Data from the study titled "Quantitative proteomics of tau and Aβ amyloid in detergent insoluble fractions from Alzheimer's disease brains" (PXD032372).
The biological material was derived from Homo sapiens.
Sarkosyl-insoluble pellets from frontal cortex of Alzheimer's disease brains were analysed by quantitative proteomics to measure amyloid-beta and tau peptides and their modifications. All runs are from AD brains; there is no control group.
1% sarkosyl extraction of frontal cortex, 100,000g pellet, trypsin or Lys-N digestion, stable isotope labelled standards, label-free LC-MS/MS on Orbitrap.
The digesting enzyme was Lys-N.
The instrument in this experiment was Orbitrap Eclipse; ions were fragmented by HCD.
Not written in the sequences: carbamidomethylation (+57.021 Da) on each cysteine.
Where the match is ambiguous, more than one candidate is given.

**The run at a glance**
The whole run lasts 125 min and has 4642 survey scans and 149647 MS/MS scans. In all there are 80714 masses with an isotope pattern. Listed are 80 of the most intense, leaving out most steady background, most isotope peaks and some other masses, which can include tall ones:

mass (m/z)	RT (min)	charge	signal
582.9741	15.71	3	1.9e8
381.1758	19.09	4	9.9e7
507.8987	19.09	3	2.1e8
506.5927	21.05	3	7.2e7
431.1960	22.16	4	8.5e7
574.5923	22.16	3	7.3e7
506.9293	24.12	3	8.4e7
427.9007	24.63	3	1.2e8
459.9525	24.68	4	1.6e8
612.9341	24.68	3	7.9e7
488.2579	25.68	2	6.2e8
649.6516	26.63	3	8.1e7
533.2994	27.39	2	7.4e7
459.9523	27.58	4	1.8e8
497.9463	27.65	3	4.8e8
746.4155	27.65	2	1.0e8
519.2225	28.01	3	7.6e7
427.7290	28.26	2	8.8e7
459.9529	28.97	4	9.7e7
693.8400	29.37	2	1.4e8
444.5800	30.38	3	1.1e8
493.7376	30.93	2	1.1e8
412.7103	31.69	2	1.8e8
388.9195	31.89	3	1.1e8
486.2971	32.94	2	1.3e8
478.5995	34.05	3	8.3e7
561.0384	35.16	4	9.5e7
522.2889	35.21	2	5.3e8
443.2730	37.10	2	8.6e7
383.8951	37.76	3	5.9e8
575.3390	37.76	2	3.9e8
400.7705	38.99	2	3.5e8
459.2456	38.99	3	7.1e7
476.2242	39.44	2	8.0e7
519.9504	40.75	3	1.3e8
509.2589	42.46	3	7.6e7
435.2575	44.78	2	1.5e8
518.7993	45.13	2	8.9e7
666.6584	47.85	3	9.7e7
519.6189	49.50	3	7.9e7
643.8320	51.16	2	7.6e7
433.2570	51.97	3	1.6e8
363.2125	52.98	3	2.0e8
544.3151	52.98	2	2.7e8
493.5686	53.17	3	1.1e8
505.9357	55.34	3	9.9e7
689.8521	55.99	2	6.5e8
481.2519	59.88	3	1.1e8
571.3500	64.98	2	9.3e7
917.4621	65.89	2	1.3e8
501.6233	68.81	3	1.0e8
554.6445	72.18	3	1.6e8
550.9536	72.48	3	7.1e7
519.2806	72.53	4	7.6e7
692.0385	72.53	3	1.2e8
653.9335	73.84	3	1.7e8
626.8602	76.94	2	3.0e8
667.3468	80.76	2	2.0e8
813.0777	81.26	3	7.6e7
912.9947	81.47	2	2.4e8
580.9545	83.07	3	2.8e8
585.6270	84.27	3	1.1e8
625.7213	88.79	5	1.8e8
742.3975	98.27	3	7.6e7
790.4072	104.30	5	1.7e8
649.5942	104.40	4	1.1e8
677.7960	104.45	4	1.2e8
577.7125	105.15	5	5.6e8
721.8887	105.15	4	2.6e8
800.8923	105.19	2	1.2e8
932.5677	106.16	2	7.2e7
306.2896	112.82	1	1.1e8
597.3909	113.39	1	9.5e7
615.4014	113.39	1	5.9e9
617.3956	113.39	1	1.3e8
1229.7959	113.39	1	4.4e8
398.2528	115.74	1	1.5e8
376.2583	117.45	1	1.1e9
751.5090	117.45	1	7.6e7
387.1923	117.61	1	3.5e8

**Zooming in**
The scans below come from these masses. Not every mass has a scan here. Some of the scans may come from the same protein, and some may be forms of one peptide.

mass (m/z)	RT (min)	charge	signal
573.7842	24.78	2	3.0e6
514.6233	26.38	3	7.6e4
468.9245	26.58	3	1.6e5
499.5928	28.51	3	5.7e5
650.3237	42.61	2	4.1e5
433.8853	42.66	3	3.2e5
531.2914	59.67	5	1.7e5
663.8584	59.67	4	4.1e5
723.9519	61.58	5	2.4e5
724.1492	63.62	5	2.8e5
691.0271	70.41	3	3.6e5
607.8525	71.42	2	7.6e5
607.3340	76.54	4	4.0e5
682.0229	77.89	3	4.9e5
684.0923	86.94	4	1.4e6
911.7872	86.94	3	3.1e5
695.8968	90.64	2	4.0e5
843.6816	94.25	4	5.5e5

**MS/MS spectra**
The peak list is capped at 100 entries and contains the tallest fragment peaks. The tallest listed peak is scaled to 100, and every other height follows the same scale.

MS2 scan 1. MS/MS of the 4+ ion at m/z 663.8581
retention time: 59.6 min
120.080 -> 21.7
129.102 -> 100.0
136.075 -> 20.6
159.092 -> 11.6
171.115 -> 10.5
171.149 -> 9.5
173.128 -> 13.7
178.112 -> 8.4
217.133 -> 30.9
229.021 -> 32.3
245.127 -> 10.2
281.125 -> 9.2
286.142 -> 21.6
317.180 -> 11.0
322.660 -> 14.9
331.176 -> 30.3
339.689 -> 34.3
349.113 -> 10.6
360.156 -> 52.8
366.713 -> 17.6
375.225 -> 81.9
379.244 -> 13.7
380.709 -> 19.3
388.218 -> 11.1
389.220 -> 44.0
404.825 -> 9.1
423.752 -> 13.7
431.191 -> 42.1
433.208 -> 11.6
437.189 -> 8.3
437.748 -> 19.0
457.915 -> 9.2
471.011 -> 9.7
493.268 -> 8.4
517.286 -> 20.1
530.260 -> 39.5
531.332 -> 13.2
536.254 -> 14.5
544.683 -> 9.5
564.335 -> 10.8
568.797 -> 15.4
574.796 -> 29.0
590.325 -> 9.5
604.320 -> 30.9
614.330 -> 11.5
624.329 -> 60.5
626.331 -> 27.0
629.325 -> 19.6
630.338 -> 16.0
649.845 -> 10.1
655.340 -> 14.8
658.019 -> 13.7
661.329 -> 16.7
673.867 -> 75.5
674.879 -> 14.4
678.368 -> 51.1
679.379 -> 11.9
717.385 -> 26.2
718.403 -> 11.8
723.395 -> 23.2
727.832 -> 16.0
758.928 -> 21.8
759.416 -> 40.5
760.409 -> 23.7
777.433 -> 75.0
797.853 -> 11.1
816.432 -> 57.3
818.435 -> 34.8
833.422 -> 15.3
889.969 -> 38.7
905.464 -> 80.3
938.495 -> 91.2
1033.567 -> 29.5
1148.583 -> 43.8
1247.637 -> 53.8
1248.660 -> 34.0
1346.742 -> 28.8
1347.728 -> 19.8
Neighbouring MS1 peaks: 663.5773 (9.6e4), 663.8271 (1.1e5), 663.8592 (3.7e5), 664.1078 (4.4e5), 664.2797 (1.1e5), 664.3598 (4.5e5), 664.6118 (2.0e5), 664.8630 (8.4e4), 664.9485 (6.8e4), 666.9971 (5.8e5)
What each peak is:
y5 531.332
y7 717.385
y8 818.435
y9 905.464
y10 1033.567
y10(2+) 517.286
y11 1148.583
y11(2+) 574.796
y12 1247.637
y12(2+) 624.329
y13 1346.742
y13(2+) 673.867
y14(2+) 723.395
y15(2+) 758.928
y16(2+) 816.432
y17(2+) 889.969
y18(2+) 938.495
b3 379.244
b5 564.335
b6 678.368
b6(2+) 339.689
b7 777.433
b7(2+) 389.220
b8(2+) 437.748
b10(2+) 568.797
b11(2+) 604.320
y2-NH3 245.127
b6-NH3 661.329
b6-NH3(2+) 331.176
b7-H2O 759.416
b7-NH3 760.409
b7-NH3(2+) 380.709
internal KST 317.180
internal PFD 360.156
internal PFDA 431.191
internal FDAV 433.208
internal HGQN 437.189
internal PFDAV 530.260
internal PFDAVV 629.325
imm(F) 120.080
Top hit: KIHGQNVPFDAVVVDKSTGEGVIRS
Conf.: near certain

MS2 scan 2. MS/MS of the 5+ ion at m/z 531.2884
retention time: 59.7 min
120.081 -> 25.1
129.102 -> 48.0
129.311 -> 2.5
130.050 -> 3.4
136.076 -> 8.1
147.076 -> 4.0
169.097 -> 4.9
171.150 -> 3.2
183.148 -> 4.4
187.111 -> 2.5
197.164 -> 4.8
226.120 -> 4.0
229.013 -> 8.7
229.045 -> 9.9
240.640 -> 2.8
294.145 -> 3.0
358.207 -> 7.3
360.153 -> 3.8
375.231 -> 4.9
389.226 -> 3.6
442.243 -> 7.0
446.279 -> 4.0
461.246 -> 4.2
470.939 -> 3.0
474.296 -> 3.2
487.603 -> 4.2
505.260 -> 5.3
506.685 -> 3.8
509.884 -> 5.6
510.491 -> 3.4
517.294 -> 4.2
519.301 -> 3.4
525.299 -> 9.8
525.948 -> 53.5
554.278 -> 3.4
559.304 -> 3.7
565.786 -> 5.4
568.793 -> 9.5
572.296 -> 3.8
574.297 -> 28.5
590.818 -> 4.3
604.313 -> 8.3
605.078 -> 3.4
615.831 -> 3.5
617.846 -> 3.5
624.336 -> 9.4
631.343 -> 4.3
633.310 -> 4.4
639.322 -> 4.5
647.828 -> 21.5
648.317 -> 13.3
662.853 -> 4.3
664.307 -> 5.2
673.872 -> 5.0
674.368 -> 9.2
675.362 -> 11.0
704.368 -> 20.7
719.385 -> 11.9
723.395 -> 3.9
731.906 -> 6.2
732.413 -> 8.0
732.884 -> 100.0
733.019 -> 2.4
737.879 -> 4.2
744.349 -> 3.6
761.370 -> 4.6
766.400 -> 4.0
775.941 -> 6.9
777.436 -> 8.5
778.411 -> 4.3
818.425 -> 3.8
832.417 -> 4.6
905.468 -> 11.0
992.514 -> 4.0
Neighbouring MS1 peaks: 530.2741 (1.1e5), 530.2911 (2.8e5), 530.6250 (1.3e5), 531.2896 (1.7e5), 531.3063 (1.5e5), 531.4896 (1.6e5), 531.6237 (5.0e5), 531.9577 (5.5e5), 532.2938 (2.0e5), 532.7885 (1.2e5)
The same neutral mass as scan 1, in a different charge state and at about the same time. The peaks in common include that scan's b10(2+), b11(2+), y8, y9, y10(2+), y12(2+), y13(2+) and y14(2+).
What each peak is:
y3 375.231
y4 474.296
y8 818.425
y9 905.468
y10(2+) 517.294
y12(2+) 624.336
y13(2+) 673.872
y14(2+) 723.395
b7 777.436
b7(2+) 389.226
b10(2+) 568.793
b11(2+) 604.313
y3-NH3 358.207
y11-H2O(2+) 565.786
y12-NH3(2+) 615.831
imm(F) 120.081
Top hit: KIHGQNVPFDAVVVDKSTGEGVIRS
Conf.: very likely

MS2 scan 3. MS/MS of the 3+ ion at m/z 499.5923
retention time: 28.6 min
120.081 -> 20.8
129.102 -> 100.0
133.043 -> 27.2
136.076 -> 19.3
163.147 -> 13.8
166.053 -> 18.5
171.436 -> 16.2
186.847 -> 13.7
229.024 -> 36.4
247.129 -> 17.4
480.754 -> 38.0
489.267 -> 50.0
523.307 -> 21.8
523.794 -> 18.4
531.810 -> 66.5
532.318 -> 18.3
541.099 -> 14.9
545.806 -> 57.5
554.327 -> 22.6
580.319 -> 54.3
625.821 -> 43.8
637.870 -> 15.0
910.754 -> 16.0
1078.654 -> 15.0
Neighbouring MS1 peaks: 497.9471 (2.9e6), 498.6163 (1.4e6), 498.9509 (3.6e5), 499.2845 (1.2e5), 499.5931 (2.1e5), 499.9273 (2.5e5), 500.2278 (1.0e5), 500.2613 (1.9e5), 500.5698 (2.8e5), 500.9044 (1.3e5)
What each peak is:
y2 247.129
b9(2+) 489.267
b10(2+) 545.806
b11(2+) 625.821
b9-NH3(2+) 480.754
imm(C(cam)) 133.043
Top hit: KAIAERHGNLCLD
Conf.: very likely

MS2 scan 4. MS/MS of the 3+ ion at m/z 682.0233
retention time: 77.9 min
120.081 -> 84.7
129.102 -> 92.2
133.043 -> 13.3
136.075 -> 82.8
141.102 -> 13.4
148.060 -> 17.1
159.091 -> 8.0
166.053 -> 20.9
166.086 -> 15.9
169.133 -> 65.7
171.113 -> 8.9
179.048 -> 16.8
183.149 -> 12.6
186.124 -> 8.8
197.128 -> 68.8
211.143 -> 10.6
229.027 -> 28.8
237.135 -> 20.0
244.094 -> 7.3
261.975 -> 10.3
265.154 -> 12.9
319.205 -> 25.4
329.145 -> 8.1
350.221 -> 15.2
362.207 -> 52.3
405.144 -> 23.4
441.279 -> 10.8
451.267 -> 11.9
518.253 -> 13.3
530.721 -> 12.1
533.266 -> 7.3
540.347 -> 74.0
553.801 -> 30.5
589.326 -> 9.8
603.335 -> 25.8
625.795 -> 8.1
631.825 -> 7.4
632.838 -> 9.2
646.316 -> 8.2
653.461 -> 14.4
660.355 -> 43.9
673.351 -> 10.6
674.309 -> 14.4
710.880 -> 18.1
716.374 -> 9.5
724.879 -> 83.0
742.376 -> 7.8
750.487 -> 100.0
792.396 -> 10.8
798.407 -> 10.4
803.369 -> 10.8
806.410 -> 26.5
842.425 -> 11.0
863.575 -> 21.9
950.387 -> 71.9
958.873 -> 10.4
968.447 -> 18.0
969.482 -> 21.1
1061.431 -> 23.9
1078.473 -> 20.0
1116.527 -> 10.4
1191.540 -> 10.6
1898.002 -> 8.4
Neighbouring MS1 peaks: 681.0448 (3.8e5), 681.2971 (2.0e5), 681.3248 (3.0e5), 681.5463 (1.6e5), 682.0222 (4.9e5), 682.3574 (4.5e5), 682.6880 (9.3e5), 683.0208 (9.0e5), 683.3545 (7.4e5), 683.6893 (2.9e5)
What each peak is:
y1 166.086
y2 265.154
y3 362.207
b10(2+) 553.801
b11(2+) 603.335
b12(2+) 660.355
b13(2+) 724.879
b14(2+) 806.410
internal VND 329.145
internal VHI 350.221
internal TVHI 451.267
imm(F) 120.081
imm(Y) 136.075
Top hit: KATVHIQVNDVNEYAPVF
Conf.: very likely

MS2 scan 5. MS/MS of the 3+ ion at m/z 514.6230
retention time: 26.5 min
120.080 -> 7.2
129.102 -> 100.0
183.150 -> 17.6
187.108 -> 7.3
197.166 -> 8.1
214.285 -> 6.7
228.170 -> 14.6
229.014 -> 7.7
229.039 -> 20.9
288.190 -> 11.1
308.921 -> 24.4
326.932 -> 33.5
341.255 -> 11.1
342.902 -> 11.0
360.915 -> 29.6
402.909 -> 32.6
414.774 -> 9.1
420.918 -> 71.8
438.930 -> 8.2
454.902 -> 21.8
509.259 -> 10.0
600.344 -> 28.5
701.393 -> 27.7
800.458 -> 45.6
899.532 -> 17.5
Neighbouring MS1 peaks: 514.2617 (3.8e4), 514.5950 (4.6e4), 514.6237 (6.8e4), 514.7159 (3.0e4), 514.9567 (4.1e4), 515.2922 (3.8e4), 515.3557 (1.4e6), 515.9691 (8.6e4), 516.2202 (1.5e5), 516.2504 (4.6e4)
What each peak is: nothing assigned
Top hit: none found

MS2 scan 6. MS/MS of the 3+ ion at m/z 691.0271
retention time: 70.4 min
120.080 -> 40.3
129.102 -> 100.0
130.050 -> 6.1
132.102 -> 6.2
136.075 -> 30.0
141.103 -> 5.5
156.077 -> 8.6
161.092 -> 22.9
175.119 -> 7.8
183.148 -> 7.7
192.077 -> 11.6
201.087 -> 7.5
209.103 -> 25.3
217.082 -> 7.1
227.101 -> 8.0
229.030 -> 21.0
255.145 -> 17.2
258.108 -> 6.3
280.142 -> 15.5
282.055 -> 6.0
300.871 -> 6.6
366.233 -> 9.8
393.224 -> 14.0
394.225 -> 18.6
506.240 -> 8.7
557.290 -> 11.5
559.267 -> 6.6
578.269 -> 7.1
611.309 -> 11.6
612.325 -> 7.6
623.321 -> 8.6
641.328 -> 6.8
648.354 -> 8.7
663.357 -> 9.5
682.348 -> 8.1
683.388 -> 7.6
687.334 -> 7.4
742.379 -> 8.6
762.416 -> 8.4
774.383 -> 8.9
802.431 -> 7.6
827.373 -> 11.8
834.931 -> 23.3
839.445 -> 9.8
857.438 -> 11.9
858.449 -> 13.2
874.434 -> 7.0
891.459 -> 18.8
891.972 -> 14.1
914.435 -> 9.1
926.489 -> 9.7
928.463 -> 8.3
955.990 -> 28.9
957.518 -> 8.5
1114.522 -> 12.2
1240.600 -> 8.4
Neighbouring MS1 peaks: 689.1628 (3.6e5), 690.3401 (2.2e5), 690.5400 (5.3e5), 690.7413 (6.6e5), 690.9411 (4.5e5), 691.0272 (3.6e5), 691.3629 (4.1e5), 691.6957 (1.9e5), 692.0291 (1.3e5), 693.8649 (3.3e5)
What each peak is:
y2 161.092
y9 957.518
b8 857.438
b10 1114.522
b15(2+) 834.931
b16(2+) 891.459
b17(2+) 955.990
Top hit: KVDQLSGEQEVLRGELEAA
Conf.: very likely

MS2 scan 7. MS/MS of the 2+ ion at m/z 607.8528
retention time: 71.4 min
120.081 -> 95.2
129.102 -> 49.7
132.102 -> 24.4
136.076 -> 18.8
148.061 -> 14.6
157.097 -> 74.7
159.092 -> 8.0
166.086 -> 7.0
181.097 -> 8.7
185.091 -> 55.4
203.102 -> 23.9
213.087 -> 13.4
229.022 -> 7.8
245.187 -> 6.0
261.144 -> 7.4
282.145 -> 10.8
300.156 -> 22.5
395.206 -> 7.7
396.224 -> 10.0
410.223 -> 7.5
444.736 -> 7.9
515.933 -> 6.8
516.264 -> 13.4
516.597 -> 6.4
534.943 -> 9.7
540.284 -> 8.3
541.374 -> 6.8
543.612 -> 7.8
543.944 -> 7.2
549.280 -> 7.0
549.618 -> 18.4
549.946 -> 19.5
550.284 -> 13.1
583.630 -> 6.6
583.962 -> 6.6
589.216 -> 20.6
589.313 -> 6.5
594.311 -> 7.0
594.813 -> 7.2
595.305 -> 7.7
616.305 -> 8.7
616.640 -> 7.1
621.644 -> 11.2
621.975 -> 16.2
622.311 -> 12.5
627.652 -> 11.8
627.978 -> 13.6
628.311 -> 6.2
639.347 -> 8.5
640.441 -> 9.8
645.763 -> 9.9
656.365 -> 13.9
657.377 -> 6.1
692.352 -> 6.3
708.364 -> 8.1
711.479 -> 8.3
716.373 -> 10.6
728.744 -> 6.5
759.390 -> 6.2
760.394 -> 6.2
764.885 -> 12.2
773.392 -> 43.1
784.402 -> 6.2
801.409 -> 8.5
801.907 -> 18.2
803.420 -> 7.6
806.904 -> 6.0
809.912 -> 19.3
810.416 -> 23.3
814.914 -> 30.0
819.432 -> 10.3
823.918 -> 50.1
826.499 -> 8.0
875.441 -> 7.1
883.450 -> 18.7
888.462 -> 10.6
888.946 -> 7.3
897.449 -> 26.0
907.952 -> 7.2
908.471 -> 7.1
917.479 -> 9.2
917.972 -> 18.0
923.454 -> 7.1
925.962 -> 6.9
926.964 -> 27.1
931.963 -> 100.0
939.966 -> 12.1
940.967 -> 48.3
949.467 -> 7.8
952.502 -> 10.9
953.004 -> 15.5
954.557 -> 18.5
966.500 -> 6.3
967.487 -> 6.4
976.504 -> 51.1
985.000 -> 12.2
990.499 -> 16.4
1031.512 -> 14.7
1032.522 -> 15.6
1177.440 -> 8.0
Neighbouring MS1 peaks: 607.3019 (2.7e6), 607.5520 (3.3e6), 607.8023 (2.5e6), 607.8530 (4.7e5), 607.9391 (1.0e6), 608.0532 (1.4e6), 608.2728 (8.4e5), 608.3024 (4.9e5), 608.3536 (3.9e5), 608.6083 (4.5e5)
What each peak is:
y1 148.061
y2 261.144
b5 541.374
b6 640.441
b7 711.479
b8 826.499
b9 954.557
Top hit: KLVSIVADQLE
Conf.: very likely

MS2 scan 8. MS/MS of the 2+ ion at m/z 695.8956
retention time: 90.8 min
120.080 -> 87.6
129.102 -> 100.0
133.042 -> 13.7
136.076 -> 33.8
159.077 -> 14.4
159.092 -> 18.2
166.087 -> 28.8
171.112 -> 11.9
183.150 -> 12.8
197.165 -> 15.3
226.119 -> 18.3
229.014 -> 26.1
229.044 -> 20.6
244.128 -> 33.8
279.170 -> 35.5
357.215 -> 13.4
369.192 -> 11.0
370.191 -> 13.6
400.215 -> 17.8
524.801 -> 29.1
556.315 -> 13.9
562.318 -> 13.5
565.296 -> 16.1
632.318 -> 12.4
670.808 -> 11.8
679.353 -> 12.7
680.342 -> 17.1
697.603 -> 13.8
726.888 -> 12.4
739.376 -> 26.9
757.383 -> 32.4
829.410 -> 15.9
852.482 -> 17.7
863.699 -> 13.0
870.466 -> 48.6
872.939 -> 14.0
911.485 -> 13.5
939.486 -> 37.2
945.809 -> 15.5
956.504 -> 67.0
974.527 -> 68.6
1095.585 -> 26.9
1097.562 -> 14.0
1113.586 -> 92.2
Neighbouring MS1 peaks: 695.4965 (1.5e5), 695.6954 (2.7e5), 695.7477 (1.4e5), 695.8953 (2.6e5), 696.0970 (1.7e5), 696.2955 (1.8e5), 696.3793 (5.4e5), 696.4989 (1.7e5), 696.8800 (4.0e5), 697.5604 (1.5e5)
What each peak is:
y1 166.087
y2 279.170
b3 357.215
b7 870.466
b7-H2O 852.482
b10-NH3 1095.585
imm(F) 120.080
imm(W) 159.092
Top hit: KEVWKQAGKGLF
Conf.: toss-up

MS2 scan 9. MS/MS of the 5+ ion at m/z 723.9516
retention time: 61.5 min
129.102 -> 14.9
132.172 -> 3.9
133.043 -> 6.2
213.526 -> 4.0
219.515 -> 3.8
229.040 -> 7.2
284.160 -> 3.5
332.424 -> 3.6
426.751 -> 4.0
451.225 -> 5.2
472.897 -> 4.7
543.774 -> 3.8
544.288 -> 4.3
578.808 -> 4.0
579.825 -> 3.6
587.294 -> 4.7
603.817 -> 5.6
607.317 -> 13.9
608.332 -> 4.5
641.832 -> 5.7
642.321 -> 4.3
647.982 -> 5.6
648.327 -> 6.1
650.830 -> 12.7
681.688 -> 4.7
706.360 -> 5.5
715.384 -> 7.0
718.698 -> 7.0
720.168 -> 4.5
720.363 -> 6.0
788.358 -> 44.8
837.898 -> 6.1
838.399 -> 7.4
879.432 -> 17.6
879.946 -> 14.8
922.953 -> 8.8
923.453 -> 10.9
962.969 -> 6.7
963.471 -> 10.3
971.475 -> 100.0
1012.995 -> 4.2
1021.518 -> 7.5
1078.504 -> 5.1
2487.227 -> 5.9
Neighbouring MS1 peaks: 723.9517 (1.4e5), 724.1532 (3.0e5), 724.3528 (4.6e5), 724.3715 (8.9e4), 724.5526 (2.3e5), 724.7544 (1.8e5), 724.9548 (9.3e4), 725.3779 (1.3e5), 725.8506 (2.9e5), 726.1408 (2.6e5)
What each peak is:
y14(2+) 879.432
y15(2+) 922.953
y16(2+) 971.475
y16(3+) 647.982
y18(2+) 1078.504
b11(2+) 578.808
b12(2+) 607.317
b13(2+) 650.830
b15(2+) 788.358
b16(2+) 837.898
y16-NH3(2+) 962.969
b13-H2O(2+) 641.832
b13-NH3(2+) 642.321
p-H2O(5+) 720.363
internal VPS 284.160
imm(C(cam)) 133.043
b16(2+)+i 838.399
y15(2+)+i 923.453
y16-NH3(2+)+i 963.471
Top hit: KQQERVASASAGSCDVPSPFNHRPGRPYCPFI
Conf.: toss-up

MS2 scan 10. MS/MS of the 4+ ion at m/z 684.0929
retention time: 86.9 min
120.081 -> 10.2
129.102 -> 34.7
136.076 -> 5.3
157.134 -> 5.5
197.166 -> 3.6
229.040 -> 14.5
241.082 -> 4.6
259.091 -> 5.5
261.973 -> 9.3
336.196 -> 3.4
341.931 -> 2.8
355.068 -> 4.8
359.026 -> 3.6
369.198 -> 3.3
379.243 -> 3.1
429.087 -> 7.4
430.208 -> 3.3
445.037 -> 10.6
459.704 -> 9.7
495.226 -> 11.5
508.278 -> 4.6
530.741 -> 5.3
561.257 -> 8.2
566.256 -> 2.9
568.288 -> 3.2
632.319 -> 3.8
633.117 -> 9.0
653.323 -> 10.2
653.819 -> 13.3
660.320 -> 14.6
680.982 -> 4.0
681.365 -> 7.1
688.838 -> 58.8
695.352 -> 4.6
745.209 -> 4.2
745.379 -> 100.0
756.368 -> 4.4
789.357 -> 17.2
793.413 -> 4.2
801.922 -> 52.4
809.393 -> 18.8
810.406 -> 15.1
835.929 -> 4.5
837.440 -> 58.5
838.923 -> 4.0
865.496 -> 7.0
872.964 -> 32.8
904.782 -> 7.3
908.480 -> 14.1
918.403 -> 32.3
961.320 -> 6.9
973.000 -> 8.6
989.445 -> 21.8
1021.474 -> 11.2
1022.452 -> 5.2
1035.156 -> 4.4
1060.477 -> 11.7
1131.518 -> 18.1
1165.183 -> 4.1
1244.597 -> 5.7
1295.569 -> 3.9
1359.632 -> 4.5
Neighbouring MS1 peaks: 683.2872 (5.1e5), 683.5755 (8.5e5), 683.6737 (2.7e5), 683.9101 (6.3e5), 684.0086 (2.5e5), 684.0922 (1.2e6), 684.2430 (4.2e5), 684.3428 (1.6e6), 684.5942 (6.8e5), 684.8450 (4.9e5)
What each peak is:
y5 695.352
y6 809.393
y8 1021.474
y10(2+) 653.323
y11(2+) 688.838
y12(2+) 745.379
y13(2+) 801.922
y14(2+) 837.440
y15(2+) 872.964
y16(2+) 908.480
y17(2+) 973.000
b5 561.257
b6 660.320
b7 789.357
b8 918.403
b8(2+) 459.704
b9 989.445
b9(2+) 495.226
b10 1060.477
b10(2+) 530.741
b11 1131.518
b11(2+) 566.256
b12 1244.597
y11-NH3 1359.632
y13-NH3(2+) 793.413
internal EE-H2O 241.082
internal EE 259.091
imm(F) 120.081
y10(2+)+i 653.819
Top hit: KSESEVEEAAAIIAQRPDNPREFF
Conf.: near certain

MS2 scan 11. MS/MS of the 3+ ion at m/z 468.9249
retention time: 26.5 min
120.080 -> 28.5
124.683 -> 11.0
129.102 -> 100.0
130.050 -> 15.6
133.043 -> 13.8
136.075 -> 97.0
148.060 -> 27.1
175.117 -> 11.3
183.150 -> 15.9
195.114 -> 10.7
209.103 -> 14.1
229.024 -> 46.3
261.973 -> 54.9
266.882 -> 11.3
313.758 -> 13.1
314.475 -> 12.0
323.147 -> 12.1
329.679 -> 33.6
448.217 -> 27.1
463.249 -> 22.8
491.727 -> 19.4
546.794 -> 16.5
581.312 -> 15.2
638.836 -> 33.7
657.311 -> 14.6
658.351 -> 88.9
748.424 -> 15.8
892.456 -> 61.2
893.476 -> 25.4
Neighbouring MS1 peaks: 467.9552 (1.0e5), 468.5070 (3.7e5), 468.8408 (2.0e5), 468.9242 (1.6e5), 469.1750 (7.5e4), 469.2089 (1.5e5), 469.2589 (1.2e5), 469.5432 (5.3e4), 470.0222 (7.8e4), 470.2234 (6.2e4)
What each peak is:
y1 175.117
y4 448.217
y6 658.351
y6(2+) 329.679
y8 892.456
y10(2+) 546.794
y12(2+) 638.836
y11-H2O(2+) 581.312
p-NH3(3+) 463.249
Top hit: KPSSLPHPLEGSR
Conf.: near certain

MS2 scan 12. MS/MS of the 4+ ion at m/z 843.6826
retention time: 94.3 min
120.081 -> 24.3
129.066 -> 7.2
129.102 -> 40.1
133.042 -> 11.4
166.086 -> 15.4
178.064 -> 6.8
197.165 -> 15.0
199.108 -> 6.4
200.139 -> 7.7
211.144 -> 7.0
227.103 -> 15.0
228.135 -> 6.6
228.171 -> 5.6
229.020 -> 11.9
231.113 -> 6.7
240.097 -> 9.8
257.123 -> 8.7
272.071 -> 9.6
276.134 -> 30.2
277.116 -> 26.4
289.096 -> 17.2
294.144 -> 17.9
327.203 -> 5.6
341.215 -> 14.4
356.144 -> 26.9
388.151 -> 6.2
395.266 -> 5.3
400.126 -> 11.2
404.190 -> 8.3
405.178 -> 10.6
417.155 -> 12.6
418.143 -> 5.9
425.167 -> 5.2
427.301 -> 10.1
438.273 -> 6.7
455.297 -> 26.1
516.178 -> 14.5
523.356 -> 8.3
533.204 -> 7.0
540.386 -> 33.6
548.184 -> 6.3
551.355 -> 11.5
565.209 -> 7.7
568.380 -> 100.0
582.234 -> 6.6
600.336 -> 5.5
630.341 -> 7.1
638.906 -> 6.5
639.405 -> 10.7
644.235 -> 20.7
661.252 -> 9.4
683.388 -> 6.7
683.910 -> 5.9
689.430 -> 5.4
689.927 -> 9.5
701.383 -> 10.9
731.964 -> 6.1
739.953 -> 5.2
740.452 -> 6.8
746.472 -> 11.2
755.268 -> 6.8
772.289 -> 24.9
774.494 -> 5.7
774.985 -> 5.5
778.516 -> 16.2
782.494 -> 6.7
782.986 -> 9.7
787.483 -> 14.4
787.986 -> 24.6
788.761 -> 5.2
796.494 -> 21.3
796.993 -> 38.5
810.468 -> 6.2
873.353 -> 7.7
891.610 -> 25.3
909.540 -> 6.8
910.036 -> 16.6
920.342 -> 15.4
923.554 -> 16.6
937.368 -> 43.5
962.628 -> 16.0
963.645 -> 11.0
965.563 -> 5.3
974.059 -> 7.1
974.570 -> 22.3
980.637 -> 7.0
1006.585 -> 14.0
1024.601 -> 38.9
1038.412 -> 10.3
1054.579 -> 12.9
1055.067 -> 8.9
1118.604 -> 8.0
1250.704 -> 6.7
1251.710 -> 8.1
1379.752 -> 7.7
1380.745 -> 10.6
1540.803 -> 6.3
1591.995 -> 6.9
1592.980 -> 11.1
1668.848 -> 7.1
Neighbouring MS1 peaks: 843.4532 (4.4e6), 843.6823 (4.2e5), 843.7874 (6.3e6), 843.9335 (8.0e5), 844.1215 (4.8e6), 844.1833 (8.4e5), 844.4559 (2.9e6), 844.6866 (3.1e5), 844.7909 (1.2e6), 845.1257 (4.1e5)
What each peak is: nothing assigned
Top hit: unknown

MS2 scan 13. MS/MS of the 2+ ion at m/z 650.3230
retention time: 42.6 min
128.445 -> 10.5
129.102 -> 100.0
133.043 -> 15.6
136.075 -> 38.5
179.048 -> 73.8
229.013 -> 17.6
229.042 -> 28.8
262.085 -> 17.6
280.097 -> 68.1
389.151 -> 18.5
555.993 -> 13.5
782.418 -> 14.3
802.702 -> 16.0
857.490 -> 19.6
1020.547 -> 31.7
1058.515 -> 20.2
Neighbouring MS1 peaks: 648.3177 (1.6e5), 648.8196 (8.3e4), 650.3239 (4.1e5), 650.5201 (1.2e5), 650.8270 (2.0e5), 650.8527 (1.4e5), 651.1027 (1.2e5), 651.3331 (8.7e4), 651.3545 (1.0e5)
What each peak is:
y1 179.048
y2 280.097
b7 857.490
b8 1020.547
y2-H2O 262.085
internal IDC 389.151
imm(C(cam)) 133.043
imm(Y) 136.075
Top hit: KKVIDCLYTC
Conf.: very likely

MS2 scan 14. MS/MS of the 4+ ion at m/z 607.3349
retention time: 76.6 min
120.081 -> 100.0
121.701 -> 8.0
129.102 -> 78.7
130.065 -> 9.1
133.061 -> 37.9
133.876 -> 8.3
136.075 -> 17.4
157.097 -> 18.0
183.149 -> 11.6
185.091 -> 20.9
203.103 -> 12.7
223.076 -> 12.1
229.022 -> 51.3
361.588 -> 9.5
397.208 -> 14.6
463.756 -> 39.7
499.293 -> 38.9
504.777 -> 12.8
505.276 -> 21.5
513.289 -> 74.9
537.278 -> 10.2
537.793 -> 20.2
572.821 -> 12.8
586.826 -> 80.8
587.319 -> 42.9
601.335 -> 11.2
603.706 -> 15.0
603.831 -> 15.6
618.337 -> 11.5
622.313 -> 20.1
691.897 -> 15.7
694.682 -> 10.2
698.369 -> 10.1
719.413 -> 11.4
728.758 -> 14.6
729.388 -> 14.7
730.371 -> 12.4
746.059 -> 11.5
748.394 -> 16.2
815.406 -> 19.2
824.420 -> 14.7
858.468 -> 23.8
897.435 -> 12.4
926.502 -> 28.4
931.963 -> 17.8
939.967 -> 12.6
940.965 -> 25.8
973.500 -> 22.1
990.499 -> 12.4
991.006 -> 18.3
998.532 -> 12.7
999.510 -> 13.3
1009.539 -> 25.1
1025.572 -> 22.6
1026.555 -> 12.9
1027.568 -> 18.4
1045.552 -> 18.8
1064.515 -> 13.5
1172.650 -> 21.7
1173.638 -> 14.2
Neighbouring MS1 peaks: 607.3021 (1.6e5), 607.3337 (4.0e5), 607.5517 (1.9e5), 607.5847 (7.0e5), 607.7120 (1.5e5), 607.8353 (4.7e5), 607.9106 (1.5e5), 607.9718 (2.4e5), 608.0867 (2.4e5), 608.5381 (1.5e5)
What each peak is:
y2 133.061
y6 601.335
y9 858.468
y10 973.500
b8 926.502
b8(2+) 463.756
b9 1025.572
b9(2+) 513.289
b10 1172.650
b10(2+) 586.826
b12(2+) 691.897
y20-NH3(2+) 998.532
b9-NH3(2+) 504.777
internal PLAD 397.208
imm(F) 120.081
Top hit: KERPTSLNVFPLADGTVRAQIGG
Conf.: very likely

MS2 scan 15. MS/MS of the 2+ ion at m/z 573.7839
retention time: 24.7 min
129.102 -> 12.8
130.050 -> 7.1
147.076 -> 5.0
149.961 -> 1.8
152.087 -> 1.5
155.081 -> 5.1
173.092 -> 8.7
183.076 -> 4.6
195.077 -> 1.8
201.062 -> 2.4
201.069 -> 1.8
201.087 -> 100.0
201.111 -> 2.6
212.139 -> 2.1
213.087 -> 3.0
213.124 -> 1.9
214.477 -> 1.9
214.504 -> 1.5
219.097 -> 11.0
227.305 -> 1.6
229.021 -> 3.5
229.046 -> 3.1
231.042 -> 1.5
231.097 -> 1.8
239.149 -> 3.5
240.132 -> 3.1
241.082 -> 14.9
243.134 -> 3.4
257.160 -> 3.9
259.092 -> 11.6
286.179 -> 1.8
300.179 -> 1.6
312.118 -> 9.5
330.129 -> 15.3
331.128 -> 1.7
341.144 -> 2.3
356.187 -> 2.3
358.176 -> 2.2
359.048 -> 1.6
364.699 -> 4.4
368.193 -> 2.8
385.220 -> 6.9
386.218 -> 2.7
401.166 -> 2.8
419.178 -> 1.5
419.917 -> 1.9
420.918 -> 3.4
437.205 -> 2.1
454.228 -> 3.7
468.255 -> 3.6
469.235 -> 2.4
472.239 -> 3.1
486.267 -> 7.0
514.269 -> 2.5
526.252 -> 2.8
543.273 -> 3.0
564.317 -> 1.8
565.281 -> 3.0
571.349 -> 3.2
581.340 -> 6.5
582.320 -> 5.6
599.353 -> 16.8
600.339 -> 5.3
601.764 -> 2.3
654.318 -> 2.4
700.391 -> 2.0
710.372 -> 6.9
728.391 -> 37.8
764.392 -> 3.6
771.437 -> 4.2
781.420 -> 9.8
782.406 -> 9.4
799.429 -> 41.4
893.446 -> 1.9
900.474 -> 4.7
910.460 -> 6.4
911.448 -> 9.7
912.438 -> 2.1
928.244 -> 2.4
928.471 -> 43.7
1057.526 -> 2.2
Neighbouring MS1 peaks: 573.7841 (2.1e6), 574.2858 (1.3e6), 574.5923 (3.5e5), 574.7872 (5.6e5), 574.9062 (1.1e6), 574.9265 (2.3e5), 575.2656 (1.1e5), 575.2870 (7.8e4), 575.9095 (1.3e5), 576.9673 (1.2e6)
What each peak is:
y2 219.097
y4 419.178
b2 257.160
b3 385.220
b4 486.267
b5 599.353
b5(2+) 300.179
b6 728.391
b6(2+) 364.699
b7 799.429
b8 928.471
b9 1057.526
y2-H2O 201.087
y3-H2O 330.129
y4-H2O 401.166
b2-H2O 239.149
b2-NH3 240.132
b3-NH3 368.193
b4-H2O 468.255
b4-NH3 469.235
b5-H2O 581.340
b5-NH3 582.320
b6-H2O 710.372
b6-NH3(2+) 356.187
b7-H2O 781.420
b7-NH3 782.406
b8-H2O 910.460
b8-NH3 911.448
a7 771.437
a8 900.474
internal EE-CO 231.097
internal EE-H2O 241.082
internal LE 243.134
internal EE 259.092
internal QTLE 472.239
Top hit: KQQTLEAEEA
Conf.: near certain

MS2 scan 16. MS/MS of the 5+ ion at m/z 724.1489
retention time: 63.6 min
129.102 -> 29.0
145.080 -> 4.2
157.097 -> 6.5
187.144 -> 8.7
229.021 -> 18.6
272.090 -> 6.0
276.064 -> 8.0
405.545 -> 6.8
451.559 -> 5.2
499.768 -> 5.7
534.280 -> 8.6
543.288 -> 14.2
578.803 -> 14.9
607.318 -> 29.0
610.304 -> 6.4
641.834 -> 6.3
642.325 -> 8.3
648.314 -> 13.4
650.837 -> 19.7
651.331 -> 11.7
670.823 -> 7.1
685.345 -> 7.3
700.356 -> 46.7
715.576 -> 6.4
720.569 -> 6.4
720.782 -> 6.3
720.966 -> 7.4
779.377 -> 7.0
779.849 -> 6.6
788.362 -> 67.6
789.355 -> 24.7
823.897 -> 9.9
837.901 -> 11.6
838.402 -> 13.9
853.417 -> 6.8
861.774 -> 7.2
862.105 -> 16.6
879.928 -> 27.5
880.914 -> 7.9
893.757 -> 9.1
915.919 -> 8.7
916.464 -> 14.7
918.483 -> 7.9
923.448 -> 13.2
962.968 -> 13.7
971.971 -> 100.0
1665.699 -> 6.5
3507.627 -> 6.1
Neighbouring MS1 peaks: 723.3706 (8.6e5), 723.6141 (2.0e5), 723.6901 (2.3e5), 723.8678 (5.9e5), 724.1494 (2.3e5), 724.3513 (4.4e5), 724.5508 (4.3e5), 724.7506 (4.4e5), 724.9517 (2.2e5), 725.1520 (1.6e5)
What each peak is:
y11(2+) 700.356
y14(2+) 879.928
y15(2+) 923.448
y16(2+) 971.971
y16(3+) 648.314
b9(2+) 499.768
b10(2+) 543.288
b11(2+) 578.803
b12(2+) 607.318
b13(2+) 650.837
b15(2+) 788.362
b16(2+) 837.901
y16-H2O(2+) 962.968
b10-H2O(2+) 534.280
b13-H2O(2+) 641.834
b13-NH3(2+) 642.325
b15-NH3(2+) 779.849
internal CD 276.064
b16(2+)+i 838.402
Top hit: KQQERVASASAGSCDVPSPFN(+0.98)HRPGRPYCPFI
Conf.: very likely

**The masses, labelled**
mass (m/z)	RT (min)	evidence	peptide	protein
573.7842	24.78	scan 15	KQQTLEAEEA	DBN1
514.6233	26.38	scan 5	not assigned	-
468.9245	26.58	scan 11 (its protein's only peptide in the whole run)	KPSSLPHPLEGSR	OGFR (rests on one peptide)
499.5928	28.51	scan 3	KAIAERHGNLCLD	OGT
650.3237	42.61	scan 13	KKVIDCLYTC	CLSTN1
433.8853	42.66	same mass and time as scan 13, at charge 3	KKVIDCLYTC	CLSTN1
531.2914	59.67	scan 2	KIHGQNVPFDAVVVDKSTGEGVIRS	CLSTN1
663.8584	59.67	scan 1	KIHGQNVPFDAVVVDKSTGEGVIRS	CLSTN1
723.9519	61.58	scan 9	KQQERVASASAGSCDVPSPFNHRPGRPYCPFI (uncertain)	a variant or close relative of DBN1, if the peptide is right
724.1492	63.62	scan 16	KQQERVASASAGSCDVPSPFN(+0.98)HRPGRPYCPFI	a variant or close relative of DBN1
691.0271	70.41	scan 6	KVDQLSGEQEVLRGELEAA	MAPK8IP3
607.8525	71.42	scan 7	KLVSIVADQLE	OGT
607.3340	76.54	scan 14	KERPTSLNVFPLADGTVRAQIGG	MAPK8IP3
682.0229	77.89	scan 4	KATVHIQVNDVNEYAPVF	CLSTN1
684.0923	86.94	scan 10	KSESEVEEAAAIIAQRPDNPREFF	DBN1
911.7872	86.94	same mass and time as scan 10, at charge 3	KSESEVEEAAAIIAQRPDNPREFF	DBN1
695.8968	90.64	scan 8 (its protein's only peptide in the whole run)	KEVWKQAGKGLF (only a guess)	MICU2, if the peptide is right (rests on one peptide)
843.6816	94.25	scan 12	not assigned	-

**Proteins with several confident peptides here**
- Scans 1, 2, 4 and 13: 3 peptides of Calsyntenin-1 (CLSTN1, O94985). These scans cover residues 88-112, 147-164 and 552-561 of its 981 residues.
- Scans 3 and 7: 2 peptides of UDP-N-acetylglucosamine--peptide N-acetylglucosaminyltransferase 110 kDa subunit (OGT, O15294). These scans cover residues 488-498 and 521-533 of its 1046 residues.
- Scans 6 and 14: 2 peptides of C-Jun-amino-terminal kinase-interacting protein 3 (MAPK8IP3, Q9UPT6). These scans cover residues 202-224 and 447-465 of its 1336 residues.
- Scans 10, 15 and 16: 3 peptides of Drebrin (DBN1, Q16643) or of its close relatives. Scan 9 may belong here too.